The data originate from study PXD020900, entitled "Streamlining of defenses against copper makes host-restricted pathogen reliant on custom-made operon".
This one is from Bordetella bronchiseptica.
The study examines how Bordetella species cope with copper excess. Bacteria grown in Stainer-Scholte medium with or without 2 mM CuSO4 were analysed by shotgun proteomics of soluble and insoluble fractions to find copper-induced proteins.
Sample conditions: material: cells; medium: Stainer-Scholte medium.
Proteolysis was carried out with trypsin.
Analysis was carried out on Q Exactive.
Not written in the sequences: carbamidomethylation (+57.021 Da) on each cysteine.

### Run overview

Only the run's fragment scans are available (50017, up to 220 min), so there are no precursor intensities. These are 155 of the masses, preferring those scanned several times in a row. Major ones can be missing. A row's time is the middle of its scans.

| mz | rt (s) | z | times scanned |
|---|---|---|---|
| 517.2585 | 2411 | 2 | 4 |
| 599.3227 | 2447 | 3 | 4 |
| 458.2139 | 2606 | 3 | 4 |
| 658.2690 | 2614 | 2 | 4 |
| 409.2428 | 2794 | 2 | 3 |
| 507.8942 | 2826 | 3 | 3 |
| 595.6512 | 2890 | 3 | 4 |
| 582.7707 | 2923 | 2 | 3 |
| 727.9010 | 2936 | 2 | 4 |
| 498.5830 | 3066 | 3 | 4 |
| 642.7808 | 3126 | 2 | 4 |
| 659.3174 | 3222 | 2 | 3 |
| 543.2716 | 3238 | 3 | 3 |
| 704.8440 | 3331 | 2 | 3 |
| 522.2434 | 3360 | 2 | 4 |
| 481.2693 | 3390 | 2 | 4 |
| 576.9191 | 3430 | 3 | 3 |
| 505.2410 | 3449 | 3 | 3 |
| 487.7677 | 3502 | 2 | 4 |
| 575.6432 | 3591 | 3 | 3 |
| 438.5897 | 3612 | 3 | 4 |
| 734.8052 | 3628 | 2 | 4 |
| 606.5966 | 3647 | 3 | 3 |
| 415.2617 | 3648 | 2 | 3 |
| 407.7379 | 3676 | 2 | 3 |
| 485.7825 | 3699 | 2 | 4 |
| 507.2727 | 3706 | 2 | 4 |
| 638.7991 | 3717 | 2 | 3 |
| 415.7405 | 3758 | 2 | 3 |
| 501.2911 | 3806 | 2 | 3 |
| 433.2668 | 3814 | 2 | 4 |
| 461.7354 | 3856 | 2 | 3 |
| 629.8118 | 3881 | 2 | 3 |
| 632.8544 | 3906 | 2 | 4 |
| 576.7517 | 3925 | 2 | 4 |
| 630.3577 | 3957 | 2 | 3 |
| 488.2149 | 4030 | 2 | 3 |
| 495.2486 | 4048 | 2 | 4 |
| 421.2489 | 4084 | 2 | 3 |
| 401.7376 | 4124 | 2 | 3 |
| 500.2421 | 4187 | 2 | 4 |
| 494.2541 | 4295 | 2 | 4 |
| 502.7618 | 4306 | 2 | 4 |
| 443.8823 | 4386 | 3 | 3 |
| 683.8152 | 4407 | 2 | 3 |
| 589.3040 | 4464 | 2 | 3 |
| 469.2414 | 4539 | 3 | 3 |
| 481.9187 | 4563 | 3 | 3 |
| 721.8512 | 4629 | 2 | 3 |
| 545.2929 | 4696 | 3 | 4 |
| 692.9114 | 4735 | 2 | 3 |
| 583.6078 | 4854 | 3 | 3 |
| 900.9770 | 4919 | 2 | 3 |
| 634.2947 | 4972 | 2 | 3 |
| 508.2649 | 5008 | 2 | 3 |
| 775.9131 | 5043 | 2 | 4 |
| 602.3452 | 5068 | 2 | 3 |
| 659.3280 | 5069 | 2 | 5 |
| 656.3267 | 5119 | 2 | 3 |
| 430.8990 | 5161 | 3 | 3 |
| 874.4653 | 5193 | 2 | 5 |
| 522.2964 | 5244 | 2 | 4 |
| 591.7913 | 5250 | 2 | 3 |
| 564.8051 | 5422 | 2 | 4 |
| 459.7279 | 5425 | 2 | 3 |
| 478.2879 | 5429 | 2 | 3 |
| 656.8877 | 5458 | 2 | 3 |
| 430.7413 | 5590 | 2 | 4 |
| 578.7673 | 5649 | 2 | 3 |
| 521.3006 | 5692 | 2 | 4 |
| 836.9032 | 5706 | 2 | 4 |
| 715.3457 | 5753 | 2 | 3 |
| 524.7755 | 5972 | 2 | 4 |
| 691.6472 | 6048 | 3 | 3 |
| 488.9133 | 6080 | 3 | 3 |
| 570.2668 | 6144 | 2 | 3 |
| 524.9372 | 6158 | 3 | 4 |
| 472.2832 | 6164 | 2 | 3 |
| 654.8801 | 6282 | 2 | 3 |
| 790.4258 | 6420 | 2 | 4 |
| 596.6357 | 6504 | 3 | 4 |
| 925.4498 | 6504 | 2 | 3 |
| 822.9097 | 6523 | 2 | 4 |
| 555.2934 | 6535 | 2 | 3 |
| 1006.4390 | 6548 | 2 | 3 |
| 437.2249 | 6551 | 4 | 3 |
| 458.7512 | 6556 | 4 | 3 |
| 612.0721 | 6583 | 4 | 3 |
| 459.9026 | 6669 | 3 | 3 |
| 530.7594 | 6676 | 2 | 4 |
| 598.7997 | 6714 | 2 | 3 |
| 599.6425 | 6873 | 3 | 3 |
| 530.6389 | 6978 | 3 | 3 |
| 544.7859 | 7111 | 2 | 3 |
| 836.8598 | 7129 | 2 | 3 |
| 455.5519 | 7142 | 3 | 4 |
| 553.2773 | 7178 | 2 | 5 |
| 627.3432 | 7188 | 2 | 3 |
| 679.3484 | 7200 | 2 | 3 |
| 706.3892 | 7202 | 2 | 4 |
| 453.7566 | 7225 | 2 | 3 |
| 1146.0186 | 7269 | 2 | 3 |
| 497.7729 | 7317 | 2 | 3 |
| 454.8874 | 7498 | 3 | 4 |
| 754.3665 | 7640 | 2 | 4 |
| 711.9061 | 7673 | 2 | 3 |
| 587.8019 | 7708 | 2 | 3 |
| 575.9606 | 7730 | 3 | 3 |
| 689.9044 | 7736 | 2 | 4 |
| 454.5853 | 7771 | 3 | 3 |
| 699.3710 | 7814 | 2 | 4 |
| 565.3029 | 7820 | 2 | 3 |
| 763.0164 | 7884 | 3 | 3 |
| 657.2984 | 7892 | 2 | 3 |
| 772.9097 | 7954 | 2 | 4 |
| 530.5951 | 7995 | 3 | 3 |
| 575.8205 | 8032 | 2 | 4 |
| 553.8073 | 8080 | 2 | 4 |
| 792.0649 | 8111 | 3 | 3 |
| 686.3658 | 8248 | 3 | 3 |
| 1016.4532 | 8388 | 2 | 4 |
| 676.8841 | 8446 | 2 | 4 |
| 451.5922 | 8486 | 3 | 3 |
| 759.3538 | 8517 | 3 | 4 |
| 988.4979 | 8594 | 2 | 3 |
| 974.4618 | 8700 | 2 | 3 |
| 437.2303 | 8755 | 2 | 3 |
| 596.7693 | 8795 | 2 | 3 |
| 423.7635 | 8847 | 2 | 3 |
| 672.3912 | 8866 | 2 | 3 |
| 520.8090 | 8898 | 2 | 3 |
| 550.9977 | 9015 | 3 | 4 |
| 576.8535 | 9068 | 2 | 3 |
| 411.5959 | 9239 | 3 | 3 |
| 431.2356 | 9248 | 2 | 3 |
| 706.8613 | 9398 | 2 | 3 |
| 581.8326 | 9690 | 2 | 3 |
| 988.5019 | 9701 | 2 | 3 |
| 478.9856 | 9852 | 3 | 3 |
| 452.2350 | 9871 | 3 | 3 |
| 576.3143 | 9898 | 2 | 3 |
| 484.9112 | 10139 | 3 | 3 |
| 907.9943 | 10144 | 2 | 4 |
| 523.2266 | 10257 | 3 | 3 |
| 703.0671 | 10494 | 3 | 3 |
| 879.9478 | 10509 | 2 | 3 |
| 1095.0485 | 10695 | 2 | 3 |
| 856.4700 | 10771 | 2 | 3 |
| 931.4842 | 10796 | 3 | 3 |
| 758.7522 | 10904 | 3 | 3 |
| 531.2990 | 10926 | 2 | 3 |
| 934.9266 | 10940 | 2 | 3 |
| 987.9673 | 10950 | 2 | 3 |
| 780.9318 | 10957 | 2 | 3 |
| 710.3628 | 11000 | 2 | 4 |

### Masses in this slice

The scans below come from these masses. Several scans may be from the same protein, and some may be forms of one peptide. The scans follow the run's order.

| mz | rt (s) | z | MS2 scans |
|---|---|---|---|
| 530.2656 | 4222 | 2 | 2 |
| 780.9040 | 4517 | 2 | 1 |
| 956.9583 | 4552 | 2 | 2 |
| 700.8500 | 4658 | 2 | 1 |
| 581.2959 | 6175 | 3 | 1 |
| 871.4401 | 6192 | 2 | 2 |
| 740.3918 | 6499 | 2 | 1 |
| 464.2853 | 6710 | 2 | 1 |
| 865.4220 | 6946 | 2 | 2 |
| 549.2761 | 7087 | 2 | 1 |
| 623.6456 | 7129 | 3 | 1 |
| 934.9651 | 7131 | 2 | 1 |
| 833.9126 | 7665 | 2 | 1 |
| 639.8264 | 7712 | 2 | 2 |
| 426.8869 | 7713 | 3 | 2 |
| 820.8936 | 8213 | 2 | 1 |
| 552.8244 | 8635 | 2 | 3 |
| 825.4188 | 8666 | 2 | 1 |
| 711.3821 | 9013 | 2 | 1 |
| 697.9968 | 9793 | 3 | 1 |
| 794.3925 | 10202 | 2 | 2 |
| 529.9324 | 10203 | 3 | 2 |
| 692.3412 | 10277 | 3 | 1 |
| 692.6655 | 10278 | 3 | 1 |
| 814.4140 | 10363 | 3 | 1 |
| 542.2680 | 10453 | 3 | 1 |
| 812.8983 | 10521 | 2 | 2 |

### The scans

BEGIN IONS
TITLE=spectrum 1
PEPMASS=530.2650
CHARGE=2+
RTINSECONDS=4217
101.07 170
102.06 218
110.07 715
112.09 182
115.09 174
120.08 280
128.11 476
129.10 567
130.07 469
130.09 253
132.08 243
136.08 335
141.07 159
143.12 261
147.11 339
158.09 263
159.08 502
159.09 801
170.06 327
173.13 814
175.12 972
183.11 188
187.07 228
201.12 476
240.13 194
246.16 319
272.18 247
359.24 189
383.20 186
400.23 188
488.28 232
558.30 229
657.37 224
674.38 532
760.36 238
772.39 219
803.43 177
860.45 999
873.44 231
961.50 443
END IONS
Top hit: WTDVGTPQR [0.99]
Fragment ions:
101.07	imm. Q
112.09	imm. R-NH3
158.09	y1-NH3
159.09	imm. W
175.12	y1
383.20	y3-NH3
400.23	y3
558.30	y5
657.37	y6
772.39	y7
873.44	y8
Looks chimeric with: VTGESVEIAR, 2+, precursor 530.79. Ions: b2 201.12, y2 246.16, y3 359.24, y4 488.28, y6 674.38, y7 803.43, y8 860.45, y9 961.50

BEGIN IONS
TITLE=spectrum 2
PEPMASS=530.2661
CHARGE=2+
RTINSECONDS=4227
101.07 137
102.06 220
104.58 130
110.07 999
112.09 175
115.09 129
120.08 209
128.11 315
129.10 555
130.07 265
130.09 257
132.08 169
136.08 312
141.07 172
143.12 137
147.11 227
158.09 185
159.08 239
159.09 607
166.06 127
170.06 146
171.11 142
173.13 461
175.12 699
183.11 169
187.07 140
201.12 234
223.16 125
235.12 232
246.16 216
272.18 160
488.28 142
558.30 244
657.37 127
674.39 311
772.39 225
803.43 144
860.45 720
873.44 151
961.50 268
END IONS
Same precursor as scan 1 and at about the same time. Shared peaks include that scan's y1, y5, y6, y7 and y8.
Top hit: WTDVGTPQR [0.99]
Fragment ions:
101.07	imm. Q
112.09	imm. R-NH3
158.09	y1-NH3
159.09	imm. W
175.12	y1
558.30	y5
657.37	y6
772.39	y7
873.44	y8
Looks chimeric with: VTGESVEIAR, 2+, precursor 530.79. Ions: b2 201.12, y2 246.16, y4 488.28, y6 674.39, y7 803.43, y8 860.45, y9 961.50

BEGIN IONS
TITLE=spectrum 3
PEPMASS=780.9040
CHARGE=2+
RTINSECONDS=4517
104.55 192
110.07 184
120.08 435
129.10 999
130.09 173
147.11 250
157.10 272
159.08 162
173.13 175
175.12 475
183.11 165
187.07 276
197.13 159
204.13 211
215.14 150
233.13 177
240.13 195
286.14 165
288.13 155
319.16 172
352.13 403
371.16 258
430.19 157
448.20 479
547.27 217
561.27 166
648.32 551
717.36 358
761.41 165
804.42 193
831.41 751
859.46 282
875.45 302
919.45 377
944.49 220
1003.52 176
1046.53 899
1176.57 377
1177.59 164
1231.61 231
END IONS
Top hit: KDSNLQTIESVNGR [0.60]
Fragment ions:
175.12	y1
875.45	y8
1003.52	y9

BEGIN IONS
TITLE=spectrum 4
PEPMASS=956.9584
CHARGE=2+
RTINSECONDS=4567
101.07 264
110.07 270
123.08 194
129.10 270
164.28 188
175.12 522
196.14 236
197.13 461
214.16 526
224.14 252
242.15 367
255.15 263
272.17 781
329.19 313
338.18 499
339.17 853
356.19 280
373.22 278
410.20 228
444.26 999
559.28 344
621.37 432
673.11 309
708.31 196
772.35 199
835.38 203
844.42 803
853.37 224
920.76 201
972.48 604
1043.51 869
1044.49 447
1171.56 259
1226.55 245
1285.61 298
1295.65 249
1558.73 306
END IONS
Top hit: none found

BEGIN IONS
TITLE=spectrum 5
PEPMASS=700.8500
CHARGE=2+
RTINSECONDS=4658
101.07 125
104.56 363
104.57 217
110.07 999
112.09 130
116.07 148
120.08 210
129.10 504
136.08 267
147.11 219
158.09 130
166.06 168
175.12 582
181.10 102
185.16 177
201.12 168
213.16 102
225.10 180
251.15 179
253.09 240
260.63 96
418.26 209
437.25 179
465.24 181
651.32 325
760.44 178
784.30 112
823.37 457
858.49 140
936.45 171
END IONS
Top hit: IVDHLGDGGAYGAR [0.90]
Fragment ions:
110.07	imm. H
112.09	imm. R-NH3
136.08	imm. Y
158.09	y1-NH3
175.12	y1
185.16	a2
213.16	b2
225.10	DH-CO internal
251.15	HL internal
253.09	DH internal
437.25	a4
465.24	b4
651.32	y7
823.37	y9
936.45	y10

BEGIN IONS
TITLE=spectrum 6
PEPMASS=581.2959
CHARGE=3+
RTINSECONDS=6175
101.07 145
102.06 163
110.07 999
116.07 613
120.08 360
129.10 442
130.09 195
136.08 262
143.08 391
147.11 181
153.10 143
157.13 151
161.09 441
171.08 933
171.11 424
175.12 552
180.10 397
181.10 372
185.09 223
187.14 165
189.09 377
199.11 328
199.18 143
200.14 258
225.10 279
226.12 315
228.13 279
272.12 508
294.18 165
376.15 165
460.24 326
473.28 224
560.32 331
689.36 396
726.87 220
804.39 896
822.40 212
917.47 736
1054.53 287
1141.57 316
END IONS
Top hit: STTPTLSHLDESGQIR [0.99]
Fragment ions:
101.07	imm. Q
102.06	imm. E
110.07	imm. H
161.09	a2
171.08	b2-H2O
171.11	TP-CO internal
175.12	y1
181.10	TP-H2O internal
189.09	b2
199.11	TP internal
225.10	SH internal
272.12	b3-H2O
473.28	y4
560.32	y5
689.36	y6
726.87	y13++
804.39	y7
917.47	y8
1054.53	y9
1141.57	y10

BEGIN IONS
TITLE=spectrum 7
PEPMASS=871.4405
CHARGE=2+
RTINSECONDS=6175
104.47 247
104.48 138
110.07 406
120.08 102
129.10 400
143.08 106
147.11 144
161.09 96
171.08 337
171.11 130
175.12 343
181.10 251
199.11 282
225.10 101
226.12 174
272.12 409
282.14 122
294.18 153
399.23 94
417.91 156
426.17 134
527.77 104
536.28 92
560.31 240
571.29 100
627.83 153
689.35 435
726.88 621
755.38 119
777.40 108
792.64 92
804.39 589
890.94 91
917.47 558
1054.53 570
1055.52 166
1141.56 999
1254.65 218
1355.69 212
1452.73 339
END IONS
The same neutral mass as scan 6, at another charge and at about the same time. Shared peaks include that scan's y1, y5, y6, y7, y8, y9, y10 and y13++.
Top hit: STTPTLSHLDESGQIR [0.99]
Fragment ions:
110.07	imm. H
161.09	a2
171.08	b2-H2O
171.11	TP-CO internal
175.12	y1
181.10	TP-H2O internal
199.11	TP internal
225.10	SH internal
272.12	b3-H2O
527.77	y9++
536.28	PTLSH internal
560.31	y5
571.29	y10++
627.83	y11++
689.35	y6
726.88	y13++
777.40	y14++
804.39	y7
917.47	y8
1054.53	y9
1141.56	y10
1254.65	y11
1355.69	y12
1452.73	y13

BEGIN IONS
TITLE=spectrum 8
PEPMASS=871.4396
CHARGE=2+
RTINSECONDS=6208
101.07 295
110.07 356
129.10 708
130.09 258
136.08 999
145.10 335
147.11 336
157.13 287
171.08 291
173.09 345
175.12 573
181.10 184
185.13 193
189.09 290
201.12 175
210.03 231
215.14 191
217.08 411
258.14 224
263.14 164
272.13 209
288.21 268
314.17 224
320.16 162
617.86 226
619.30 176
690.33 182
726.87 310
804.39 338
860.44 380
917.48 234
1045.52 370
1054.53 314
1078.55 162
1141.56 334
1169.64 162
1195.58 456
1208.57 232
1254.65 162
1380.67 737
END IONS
Same neutral mass as scan 6, in a different charge state. The peaks in common include scan 6's b2, y1, y7, y8, y9, y10 and y13++.
Top hit: STTPTLSHLDESGQIR [0.99]
Fragment ions:
101.07	imm. Q
110.07	imm. H
171.08	b2-H2O
175.12	y1
189.09	b2
272.13	b3-H2O
288.21	y2
726.87	y13++
804.39	y7
917.48	y8
1054.53	y9
1141.56	y10
1254.65	y11

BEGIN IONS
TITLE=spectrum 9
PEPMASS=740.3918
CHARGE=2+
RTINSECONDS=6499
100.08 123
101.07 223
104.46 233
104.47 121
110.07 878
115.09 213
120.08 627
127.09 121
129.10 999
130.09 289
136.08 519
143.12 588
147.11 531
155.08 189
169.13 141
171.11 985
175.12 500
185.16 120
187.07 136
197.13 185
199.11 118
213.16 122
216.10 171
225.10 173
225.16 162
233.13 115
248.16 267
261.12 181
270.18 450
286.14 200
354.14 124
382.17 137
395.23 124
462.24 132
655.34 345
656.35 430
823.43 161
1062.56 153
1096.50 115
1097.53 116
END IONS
Top hit: no peptide assigned

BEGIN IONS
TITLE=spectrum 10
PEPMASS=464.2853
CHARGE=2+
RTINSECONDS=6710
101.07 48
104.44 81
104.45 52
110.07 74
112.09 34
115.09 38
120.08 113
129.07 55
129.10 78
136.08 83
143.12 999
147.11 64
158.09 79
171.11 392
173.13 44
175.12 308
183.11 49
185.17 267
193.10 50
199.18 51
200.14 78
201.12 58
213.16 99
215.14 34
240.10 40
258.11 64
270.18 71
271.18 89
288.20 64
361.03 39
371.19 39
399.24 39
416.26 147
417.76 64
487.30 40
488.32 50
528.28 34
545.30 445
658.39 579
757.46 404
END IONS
Top hit: GIVIEQIR [0.99]
Fragment ions:
101.07	imm. Q
112.09	imm. R-NH3
143.12	a2
158.09	y1-NH3
171.11	b2
175.12	y1
185.17	IV-CO internal
213.16	IV internal
240.10	EQ-H2O internal
258.11	EQ internal
270.18	b3
271.18	y2-NH3
288.20	y2
371.19	IEQ internal
399.24	y3-NH3
416.26	y3
528.28	y4-NH3
545.30	y4
658.39	y5
757.46	y6

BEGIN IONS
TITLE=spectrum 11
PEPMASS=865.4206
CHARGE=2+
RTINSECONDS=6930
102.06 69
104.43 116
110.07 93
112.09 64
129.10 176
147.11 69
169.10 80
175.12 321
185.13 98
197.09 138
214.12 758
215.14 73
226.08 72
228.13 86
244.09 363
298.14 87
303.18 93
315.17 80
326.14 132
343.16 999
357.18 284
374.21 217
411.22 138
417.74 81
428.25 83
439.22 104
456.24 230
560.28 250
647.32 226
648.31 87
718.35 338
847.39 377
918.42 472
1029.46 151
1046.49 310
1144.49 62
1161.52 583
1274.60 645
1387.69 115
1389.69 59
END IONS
Top hit: VNEILDQAEASGEAQR [0.99]
Fragment ions:
102.06	imm. E
112.09	imm. R-NH3
175.12	y1
197.09	b2-NH3
214.12	b2
226.08	NE-H2O internal
244.09	NE internal
303.18	y2
315.17	a3
326.14	b3-NH3
343.16	b3
357.18	NEI internal
374.21	y3
428.25	a4
439.22	b4-NH3
456.24	b4
560.28	y5
647.32	y6
718.35	y7
847.39	y8
918.42	y9
1029.46	y10-NH3
1046.49	y10
1144.49	y11-NH3
1161.52	y11
1274.60	y12
1387.69	y13

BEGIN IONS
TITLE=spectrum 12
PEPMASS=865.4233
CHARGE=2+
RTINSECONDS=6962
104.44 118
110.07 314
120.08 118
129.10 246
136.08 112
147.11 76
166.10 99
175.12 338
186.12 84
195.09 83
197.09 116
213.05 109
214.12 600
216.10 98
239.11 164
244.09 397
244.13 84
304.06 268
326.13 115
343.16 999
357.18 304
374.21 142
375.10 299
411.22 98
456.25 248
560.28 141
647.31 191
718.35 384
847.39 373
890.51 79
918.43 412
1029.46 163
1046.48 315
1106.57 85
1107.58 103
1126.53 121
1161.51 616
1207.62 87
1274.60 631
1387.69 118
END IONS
The same precursor as scan 11. The peaks in common include that scan's y6, y7, y8, y9, y10, y11, y12 and y13.
Top hit: VNEILDQAEASGEAQR [0.99]
Fragment ions:
175.12	y1
186.12	a2
197.09	b2-NH3
214.12	b2
216.10	ASG internal
244.09	NE internal
326.13	b3-NH3
343.16	b3
357.18	NEI internal
374.21	y3
456.25	b4
560.28	y5
647.31	y6
718.35	y7
847.39	y8
918.43	y9
1029.46	y10-NH3
1046.48	y10
1161.51	y11
1274.60	y12
1387.69	y13

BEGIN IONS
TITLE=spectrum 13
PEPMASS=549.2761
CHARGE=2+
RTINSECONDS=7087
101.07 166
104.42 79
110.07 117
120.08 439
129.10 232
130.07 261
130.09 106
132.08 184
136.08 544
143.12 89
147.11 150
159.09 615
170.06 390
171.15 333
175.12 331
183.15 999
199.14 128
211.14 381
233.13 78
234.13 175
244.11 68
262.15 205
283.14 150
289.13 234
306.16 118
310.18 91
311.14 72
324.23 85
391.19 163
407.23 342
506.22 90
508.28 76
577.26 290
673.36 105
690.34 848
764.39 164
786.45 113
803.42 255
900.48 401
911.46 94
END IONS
Top hit: WFGAQTPYK [0.99]
Fragment ions:
101.07	imm. Q
120.08	imm. F
129.10	y1-H2O
130.09	y1-NH3
136.08	imm. Y
147.11	y1
159.09	imm. W
306.16	a2
310.18	y2
407.23	y3
508.28	y4
690.34	y6-NH3
764.39	y7
911.46	y8
Looks chimeric with: VVPILADESR, 2+, precursor 549.81. Ions: y1 175.12, b2 199.14, y2 262.15, y3 391.19, y4 506.22, y5 577.26, y7 803.42, y8 900.48

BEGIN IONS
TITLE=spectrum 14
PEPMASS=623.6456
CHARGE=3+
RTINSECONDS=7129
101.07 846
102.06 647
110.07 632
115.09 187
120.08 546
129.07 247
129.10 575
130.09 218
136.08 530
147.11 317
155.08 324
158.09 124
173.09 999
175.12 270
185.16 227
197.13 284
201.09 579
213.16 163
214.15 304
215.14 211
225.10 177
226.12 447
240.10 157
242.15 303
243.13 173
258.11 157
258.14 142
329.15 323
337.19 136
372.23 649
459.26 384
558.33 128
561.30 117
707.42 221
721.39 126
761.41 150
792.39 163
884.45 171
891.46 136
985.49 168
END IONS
Top hit: AEQIAFSHTYYVSPQK [0.99]
Fragment ions:
101.07	imm. Q
102.06	imm. E
110.07	imm. H
120.08	imm. F
129.10	y1-H2O
130.09	y1-NH3
136.08	imm. Y
147.11	y1
173.09	a2
201.09	b2
214.15	QI-CO internal
225.10	SH internal
226.12	PQ internal
240.10	EQ-H2O internal
242.15	QI internal
258.11	EQ internal
258.14	y2-NH3
329.15	b3
372.23	y3
459.26	y4
558.33	y5
721.39	y6
884.45	y7
985.49	y8

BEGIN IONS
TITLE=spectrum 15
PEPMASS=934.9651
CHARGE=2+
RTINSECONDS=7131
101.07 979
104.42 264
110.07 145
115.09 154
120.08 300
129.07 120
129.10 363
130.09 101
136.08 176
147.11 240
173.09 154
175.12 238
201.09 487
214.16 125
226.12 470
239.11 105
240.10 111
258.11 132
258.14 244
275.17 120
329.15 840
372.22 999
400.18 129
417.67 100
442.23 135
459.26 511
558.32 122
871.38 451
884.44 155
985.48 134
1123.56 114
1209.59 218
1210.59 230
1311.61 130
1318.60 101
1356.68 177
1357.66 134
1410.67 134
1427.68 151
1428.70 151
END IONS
The same neutral mass as scan 14, in a different charge state and at about the same time. The peaks in common include that scan's b2, b3, y1, y3, y4 and y5.
Top hit: AEQIAFSHTYYVSPQK [0.99]
Fragment ions:
101.07	imm. Q
110.07	imm. H
120.08	imm. F
129.10	y1-H2O
130.09	y1-NH3
136.08	imm. Y
147.11	y1
173.09	a2
201.09	b2
226.12	PQ internal
239.11	HT internal
240.10	EQ-H2O internal
258.11	EQ internal
258.14	y2-NH3
275.17	y2
329.15	b3
372.22	y3
442.23	b4
459.26	y4
558.32	y5
884.44	b8
985.48	b9
1209.59	y10
1210.59	y10 isotope
1311.61	b11
1356.68	y11
1410.67	b12
1427.68	y12
1428.70	y12 isotope

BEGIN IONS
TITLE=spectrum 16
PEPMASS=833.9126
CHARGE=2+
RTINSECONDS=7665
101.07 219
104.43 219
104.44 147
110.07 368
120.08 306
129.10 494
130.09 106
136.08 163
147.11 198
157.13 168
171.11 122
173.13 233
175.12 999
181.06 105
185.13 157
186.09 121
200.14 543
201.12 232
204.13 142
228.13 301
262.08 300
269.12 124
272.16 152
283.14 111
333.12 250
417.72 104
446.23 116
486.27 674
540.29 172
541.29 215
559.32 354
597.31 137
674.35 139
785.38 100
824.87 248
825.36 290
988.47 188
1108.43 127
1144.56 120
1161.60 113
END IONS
Top hit: M(ox)NATAYGLLTQPGQGK selected as M+1 [0.30]; else M(ox)NATAYGLLTQ(deam)PGQGK [0.10]
The extra dalton could be deamidation or an isotope peak.
Fragment ions under the best match:
101.07	imm. Q
129.10	y1-H2O
130.09	y1-NH3
136.08	imm. Y
147.11	y1
204.13	y2
262.08	b2
269.12	b3-CH4SO
333.12	b3
486.27	y5

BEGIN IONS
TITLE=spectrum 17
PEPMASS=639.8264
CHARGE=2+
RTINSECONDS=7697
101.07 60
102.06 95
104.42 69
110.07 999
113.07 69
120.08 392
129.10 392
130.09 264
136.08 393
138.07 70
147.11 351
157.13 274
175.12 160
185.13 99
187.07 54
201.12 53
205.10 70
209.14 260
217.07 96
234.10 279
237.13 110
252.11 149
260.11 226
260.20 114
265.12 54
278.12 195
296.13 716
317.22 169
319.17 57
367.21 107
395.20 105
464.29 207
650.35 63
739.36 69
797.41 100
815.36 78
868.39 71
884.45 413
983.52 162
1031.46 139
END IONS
Top hit: GTHVSFGEFGLK [0.99]
Fragment ions:
102.06	imm. E
110.07	imm. H
120.08	imm. F
129.10	y1-H2O
130.09	y1-NH3
147.11	y1
187.07	GE internal
205.10	FG internal
209.14	HV-CO internal
237.13	HV internal
260.20	y2
278.12	b3-H2O
296.13	b3
317.22	y3
367.21	a4
395.20	b4
464.29	y4
650.35	y6
797.41	y7
815.36	b8
884.45	y8
983.52	y9

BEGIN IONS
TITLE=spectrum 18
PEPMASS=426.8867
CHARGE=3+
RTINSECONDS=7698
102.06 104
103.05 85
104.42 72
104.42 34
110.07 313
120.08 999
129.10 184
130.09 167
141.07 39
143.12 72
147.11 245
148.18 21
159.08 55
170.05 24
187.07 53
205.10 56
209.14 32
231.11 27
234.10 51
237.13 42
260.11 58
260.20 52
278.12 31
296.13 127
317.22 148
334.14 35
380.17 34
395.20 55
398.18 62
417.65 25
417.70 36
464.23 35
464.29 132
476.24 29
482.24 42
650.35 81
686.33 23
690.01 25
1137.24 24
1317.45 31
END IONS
The same neutral mass as scan 17, at another charge and at about the same time. The peaks in common include that scan's b3, b4, y1, y2, y3, y4 and y6.
Top hit: GTHVSFGEFGLK [0.99]
Fragment ions:
102.06	imm. E
110.07	imm. H
120.08	imm. F
129.10	y1-H2O
130.09	y1-NH3
141.07	b2-H2O
147.11	y1
159.08	b2
187.07	GE internal
205.10	FG internal
209.14	HV-CO internal
237.13	HV internal
260.20	y2
278.12	b3-H2O
296.13	b3
317.22	y3
334.14	FGE internal
395.20	b4
464.29	y4
482.24	b5
650.35	y6
686.33	b7

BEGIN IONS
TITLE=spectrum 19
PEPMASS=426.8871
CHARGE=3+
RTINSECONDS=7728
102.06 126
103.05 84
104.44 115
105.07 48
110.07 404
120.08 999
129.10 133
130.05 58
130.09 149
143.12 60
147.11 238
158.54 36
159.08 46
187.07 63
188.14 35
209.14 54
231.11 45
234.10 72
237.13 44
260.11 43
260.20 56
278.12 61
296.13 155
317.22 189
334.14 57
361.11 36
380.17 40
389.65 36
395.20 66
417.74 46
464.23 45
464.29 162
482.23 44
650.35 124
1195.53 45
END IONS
The same precursor as scan 18. Shared peaks include scan 18's b2, b3, b4, y1, y2, y3, y4 and y6.
Top hit: GTHVSFGEFGLK [0.99]
Fragment ions:
102.06	imm. E
110.07	imm. H
120.08	imm. F
129.10	y1-H2O
130.09	y1-NH3
147.11	y1
159.08	b2
187.07	GE internal
209.14	HV-CO internal
237.13	HV internal
260.20	y2
278.12	b3-H2O
296.13	b3
317.22	y3
334.14	FGE internal
395.20	b4
464.23	b5-H2O
464.29	y4
650.35	y6

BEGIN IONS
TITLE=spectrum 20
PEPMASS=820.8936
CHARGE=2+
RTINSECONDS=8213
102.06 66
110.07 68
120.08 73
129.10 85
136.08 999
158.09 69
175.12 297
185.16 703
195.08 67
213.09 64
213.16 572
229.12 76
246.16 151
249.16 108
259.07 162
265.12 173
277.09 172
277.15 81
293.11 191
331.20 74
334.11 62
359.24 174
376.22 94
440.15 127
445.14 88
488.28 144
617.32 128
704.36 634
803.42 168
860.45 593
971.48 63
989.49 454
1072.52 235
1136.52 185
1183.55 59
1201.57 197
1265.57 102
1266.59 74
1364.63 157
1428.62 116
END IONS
Top hit: VLYEM(ox)EGVSEELAR [0.99]
Fragment ions:
102.06	imm. E
136.08	imm. Y
158.09	y1-NH3
175.12	y1
185.16	a2
213.16	b2
246.16	y2
249.16	LY-CO internal
259.07	EM(ox)-H2O internal
265.12	YE-CO internal
277.09	EM(ox) internal
277.15	LY internal
293.11	YE internal
334.11	M(ox)EG internal
359.24	y3
376.22	b3
440.15	YEM(ox) internal
488.28	y4
617.32	y5
704.36	y6
803.42	y7
860.45	y8
971.48	y9-H2O
989.49	y9
1072.52	y10-CH4SO
1136.52	y10
1201.57	y11-CH4SO
1265.57	y11
1364.63	y12-CH4SO
1428.62	y12

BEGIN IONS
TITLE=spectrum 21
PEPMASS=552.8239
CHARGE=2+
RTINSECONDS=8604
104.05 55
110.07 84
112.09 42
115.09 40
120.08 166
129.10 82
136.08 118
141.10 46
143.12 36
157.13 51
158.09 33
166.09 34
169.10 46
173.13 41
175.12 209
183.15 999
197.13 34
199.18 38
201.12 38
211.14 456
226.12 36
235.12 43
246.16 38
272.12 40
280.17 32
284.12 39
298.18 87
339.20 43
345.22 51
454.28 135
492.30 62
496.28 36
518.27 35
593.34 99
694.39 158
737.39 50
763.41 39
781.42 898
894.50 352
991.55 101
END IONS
Top hit: LPISTTFVAR [0.99]
Fragment ions:
112.09	imm. R-NH3
120.08	imm. F
158.09	y1-NH3
173.13	IS-CO internal
175.12	y1
183.15	a2
201.12	IS internal
211.14	b2
246.16	y2
280.17	PIS-H2O internal
298.18	PIS internal
345.22	y3
492.30	y4
496.28	y9++
593.34	y5
694.39	y6
763.41	y7-H2O
781.42	y7
894.50	y8
991.55	y9

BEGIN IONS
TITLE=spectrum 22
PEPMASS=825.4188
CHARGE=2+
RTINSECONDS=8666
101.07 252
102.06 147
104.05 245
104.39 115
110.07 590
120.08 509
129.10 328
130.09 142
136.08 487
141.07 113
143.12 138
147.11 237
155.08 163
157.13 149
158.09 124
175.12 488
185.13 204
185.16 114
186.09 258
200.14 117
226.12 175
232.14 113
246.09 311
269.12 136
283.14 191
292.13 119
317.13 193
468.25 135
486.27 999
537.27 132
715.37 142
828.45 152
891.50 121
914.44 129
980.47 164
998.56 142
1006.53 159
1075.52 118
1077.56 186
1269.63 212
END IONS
Top hit: MNATAYGLLTQPGQGK [0.90]
Fragment ions:
101.07	imm. Q
104.05	imm. M
129.10	y1-H2O
130.09	y1-NH3
136.08	imm. Y
147.11	y1
246.09	b2
283.14	QPG internal
317.13	b3
486.27	y5
715.37	y7
828.45	y8
998.56	y10

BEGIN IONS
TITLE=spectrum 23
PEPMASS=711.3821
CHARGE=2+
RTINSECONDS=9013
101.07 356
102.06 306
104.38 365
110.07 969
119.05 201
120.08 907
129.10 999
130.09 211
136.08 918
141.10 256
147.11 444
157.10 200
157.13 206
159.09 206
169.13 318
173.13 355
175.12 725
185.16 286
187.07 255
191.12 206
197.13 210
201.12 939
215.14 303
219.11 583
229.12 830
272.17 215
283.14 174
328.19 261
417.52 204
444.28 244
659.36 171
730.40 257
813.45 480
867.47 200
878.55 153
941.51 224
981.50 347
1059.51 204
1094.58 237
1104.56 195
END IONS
Top hit: DIVINHAWLGQR [0.85]
Fragment ions:
101.07	imm. Q
110.07	imm. H
159.09	imm. W
175.12	y1
201.12	a2
229.12	b2
328.19	b3
659.36	y5
730.40	y6
981.50	y8
1094.58	y9

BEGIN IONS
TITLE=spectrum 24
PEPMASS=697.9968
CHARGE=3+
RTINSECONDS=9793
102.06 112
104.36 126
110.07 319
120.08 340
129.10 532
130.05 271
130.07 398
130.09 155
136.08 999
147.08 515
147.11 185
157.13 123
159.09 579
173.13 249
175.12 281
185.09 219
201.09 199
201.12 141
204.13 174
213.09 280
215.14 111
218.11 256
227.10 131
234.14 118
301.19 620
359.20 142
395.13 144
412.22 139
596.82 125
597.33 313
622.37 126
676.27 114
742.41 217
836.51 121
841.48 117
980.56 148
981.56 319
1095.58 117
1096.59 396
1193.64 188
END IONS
Top hit: M(ox)GN(deam)GKGNPEYWVAEIQPGK [0.70]; else M(ox)GNGKGN(deam)PEYWVAEIQPGK [0.10]
Positional isomers that this scan does not fully resolve.
Fragment ions under the best match:
102.06	imm. E
129.10	y1-H2O
130.09	y1-NH3
136.08	imm. Y
147.11	y1
159.09	imm. W
204.13	y2
301.19	y3
412.22	y4-NH3
676.27	b7
742.41	y7
841.48	y8

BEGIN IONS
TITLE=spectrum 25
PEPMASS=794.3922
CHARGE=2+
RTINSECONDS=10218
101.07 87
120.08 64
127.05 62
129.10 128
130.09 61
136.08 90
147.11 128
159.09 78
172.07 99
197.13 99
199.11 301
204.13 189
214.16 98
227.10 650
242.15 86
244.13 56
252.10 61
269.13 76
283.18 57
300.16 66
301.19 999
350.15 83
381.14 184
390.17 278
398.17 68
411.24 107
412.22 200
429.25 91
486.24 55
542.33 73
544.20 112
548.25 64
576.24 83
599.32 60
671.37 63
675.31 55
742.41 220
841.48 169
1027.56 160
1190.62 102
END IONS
Top hit: GNPEYWVAEIQPGK [0.99]
Fragment ions:
101.07	imm. Q
129.10	y1-H2O
130.09	y1-NH3
136.08	imm. Y
147.11	y1
159.09	imm. W
172.07	b2
199.11	PE-CO internal
204.13	y2
214.16	IQ-CO internal
227.10	PE internal
242.15	IQ internal
252.10	b3-NH3
269.13	b3
283.18	y3-H2O
300.16	VAE internal
301.19	y3
350.15	YW internal
381.14	b4-NH3
390.17	PEY internal
398.17	b4
411.24	y4-H2O
412.22	y4-NH3
429.25	y4
486.24	WVAE internal
542.33	y5
544.20	b5-NH3
576.24	PEYW internal
671.37	y6
675.31	PEYWV internal
742.41	y7
841.48	y8
1027.56	y9
1190.62	y10

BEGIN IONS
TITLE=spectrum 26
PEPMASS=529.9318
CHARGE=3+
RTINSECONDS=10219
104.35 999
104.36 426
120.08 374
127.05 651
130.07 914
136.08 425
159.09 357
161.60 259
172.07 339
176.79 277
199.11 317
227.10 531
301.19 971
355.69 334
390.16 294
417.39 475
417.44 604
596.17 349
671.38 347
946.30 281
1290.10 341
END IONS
The same neutral mass as scan 25, in a different charge state and at about the same time. Recurring here: that scan's b2, y3 and y6.
Top hit: GNPEYWVAEIQPGK [0.60]
Fragment ions:
136.08	imm. Y
159.09	imm. W
172.07	b2
301.19	y3
390.16	PEY internal
671.38	y6

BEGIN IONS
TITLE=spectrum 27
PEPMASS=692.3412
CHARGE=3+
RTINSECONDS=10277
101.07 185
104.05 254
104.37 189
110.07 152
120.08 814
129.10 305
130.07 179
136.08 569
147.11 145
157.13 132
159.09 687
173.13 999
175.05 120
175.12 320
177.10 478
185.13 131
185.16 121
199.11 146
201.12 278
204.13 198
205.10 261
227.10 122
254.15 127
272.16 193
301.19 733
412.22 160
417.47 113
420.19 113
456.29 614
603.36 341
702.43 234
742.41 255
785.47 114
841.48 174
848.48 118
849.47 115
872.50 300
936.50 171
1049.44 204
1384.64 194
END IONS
Against scan 25, the neutral mass is about 487.23 Da heavier. Shared peaks include that scan's y1, y2, y3, y7 and y8.
Top hit: MGNGKGNPEYWVAEIQPGK [0.90]
Fragment ions:
101.07	imm. Q
104.05	imm. M
129.10	y1-H2O
136.08	imm. Y
147.11	y1
159.09	imm. W
204.13	y2
301.19	y3
412.22	y4-NH3
742.41	y7
841.48	y8

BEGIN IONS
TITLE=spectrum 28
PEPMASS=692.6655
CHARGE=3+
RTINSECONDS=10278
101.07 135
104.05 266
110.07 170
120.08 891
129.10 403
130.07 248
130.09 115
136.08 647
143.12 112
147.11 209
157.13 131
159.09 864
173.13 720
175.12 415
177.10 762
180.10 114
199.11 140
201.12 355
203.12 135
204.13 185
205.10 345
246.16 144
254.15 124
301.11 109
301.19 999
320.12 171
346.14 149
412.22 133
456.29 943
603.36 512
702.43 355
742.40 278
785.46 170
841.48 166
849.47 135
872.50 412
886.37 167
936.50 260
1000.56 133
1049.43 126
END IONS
Compared with scan 27, this peptide measures about 0.97 Da heavier. Shared peaks include that scan's y1, y2, y3, y7 and y8.
Top hit: MGN(deam)GKGNPEYWVAEIQPGK [0.70]; else MGNGKGN(deam)PEYWVAEIQPGK [0.10]
Positional isomers that this scan does not fully resolve.
Fragment ions under the best match:
101.07	imm. Q
104.05	imm. M
129.10	y1-H2O
130.09	y1-NH3
136.08	imm. Y
147.11	y1
159.09	imm. W
204.13	y2
301.19	y3
412.22	y4-NH3
742.40	y7
841.48	y8
886.37	b9
1049.43	b10

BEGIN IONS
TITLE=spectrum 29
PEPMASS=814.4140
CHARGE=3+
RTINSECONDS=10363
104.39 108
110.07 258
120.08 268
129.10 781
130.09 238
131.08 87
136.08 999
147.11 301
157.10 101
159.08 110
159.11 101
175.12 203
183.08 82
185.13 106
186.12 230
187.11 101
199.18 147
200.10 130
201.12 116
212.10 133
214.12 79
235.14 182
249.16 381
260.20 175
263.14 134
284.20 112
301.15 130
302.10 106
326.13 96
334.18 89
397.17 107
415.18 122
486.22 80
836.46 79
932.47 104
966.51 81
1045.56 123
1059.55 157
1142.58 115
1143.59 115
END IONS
Top hit: no peptide assigned

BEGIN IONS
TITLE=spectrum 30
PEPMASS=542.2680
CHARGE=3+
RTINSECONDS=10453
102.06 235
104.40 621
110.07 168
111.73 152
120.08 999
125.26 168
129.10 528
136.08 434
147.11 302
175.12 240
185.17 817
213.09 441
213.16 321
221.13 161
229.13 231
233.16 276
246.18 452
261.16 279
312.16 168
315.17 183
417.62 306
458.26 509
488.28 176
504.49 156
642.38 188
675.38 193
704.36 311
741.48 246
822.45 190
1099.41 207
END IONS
Against scan 20, this peptide measures about 15.99 Da lighter. The peaks in common include scan 20's b2, y1, y4 and y6.
Top hit: VLYEMEGVSEELAR [0.90]
Fragment ions:
102.06	imm. E
136.08	imm. Y
175.12	y1
185.17	a2
213.16	b2
229.13	y2-NH3
488.28	y4
704.36	y6

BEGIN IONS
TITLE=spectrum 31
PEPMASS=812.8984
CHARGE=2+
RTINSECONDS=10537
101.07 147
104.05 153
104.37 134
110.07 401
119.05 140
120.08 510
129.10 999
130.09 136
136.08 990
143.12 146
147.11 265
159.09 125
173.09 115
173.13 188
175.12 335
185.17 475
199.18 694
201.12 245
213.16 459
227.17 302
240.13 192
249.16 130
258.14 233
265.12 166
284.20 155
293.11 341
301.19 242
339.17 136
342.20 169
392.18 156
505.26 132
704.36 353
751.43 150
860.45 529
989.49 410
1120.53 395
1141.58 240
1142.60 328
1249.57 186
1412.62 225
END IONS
Same neutral mass as scan 30, in a different charge state. Recurring here: that scan's b2, y1 and y6.
Top hit: VLYEMEGVSEELAR [0.99]
Fragment ions:
104.05	imm. M
136.08	imm. Y
175.12	y1
185.17	a2
213.16	b2
505.26	b4
704.36	y6
860.45	y8
989.49	y9
1120.53	y10
1249.57	y11
1412.62	y12

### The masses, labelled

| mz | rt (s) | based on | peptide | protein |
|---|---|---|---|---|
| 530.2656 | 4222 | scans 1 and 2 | WTDVGTPQR | MobA-like NTP transferase domain protein (A0ABR4RBV1) |
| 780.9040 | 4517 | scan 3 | KDSNLQTIESVNGR (uncertain) | ABC transporter, substrate-binding protein, family 3 (A0ABR4R8S9), if the peptide is right |
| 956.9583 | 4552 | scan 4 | unlabelled | - |
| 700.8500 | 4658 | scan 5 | IVDHLGDGGAYGAR | MobA-like NTP transferase domain protein (A0ABR4RBV1) |
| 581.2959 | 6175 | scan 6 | STTPTLSHLDESGQIR | moaC |
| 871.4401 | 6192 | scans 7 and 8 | STTPTLSHLDESGQIR | moaC |
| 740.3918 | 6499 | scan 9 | unlabelled | - |
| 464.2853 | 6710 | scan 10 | GIVIEQIR | moaC |
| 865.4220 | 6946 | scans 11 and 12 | VNEILDQAEASGEAQR | ABC transporter, substrate-binding protein, family 3 (A0ABR4R8S9) |
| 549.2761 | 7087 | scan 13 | WFGAQTPYK | ABC transporter, substrate-binding protein, family 3 (A0ABR4R8S9) |
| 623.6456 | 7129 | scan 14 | AEQIAFSHTYYVSPQK | ABC transporter, substrate-binding protein, family 3 (A0ABR4R8S9) |
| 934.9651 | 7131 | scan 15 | AEQIAFSHTYYVSPQK | ABC transporter, substrate-binding protein, family 3 (A0ABR4R8S9) |
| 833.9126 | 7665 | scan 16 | M(ox)NATAYGLLTQPGQGK selected as M+1 (only a guess) | moaC, if the peptide is right |
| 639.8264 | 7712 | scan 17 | GTHVSFGEFGLK | rplP |
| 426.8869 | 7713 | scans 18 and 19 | GTHVSFGEFGLK | rplP |
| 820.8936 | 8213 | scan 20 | VLYEM(ox)EGVSEELAR | rplP |
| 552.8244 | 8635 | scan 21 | LPISTTFVAR | rplP |
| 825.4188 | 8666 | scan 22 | MNATAYGLLTQPGQGK | moaC |
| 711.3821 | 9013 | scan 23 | DIVINHAWLGQR | MobA-like NTP transferase domain protein (A0ABR4RBV1) |
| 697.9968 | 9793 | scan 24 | M(ox)GN(deam)GKGNPEYWVAEIQPGK (site uncertain) | rplP |
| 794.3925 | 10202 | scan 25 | GNPEYWVAEIQPGK | rplP |
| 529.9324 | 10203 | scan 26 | GNPEYWVAEIQPGK (uncertain) | rplP, if the peptide is right |
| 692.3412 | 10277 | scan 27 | MGNGKGNPEYWVAEIQPGK | rplP |
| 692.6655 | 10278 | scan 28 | MGN(deam)GKGNPEYWVAEIQPGK (uncertain) | rplP, if the peptide is right |
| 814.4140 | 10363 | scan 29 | unlabelled | - |
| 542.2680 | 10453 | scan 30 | VLYEMEGVSEELAR | rplP |
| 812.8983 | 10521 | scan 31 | VLYEMEGVSEELAR | rplP |

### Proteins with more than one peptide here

- Scans 1, 2, 5 and 23: 3 peptides of MobA-like NTP transferase domain protein (L490_3926, A0ABR4RBV1). These scans cover residues 48-73 and 209-217 of its 230 residues.
- Scans 6, 7, 8, 10 and 22: 3 peptides of Cyclic pyranopterin monophosphate synthase (moaC, Q7WMR0). These scans cover residues 2-17, 39-54 and 139-146 of its 161 residues. Scan 16 may belong here too.
- Scans 11, 12, 13, 14 and 15: 3 peptides of ABC transporter, substrate-binding protein, family 3 (L490_3151, A0ABR4R8S9). These scans cover residues 108-123, 232-247 and 252-260 of its 272 residues. Scan 3 may belong here too.
- Scans 17, 18, 19, 20, 21, 24, 25, 27, 30 and 31: 5 peptides of Large ribosomal subunit protein uL16 (rplP, Q7WRB8). These scans cover residues 24-35, 83-115 and 125-134 of its 138 residues. Scans 26 and 28 may belong here too.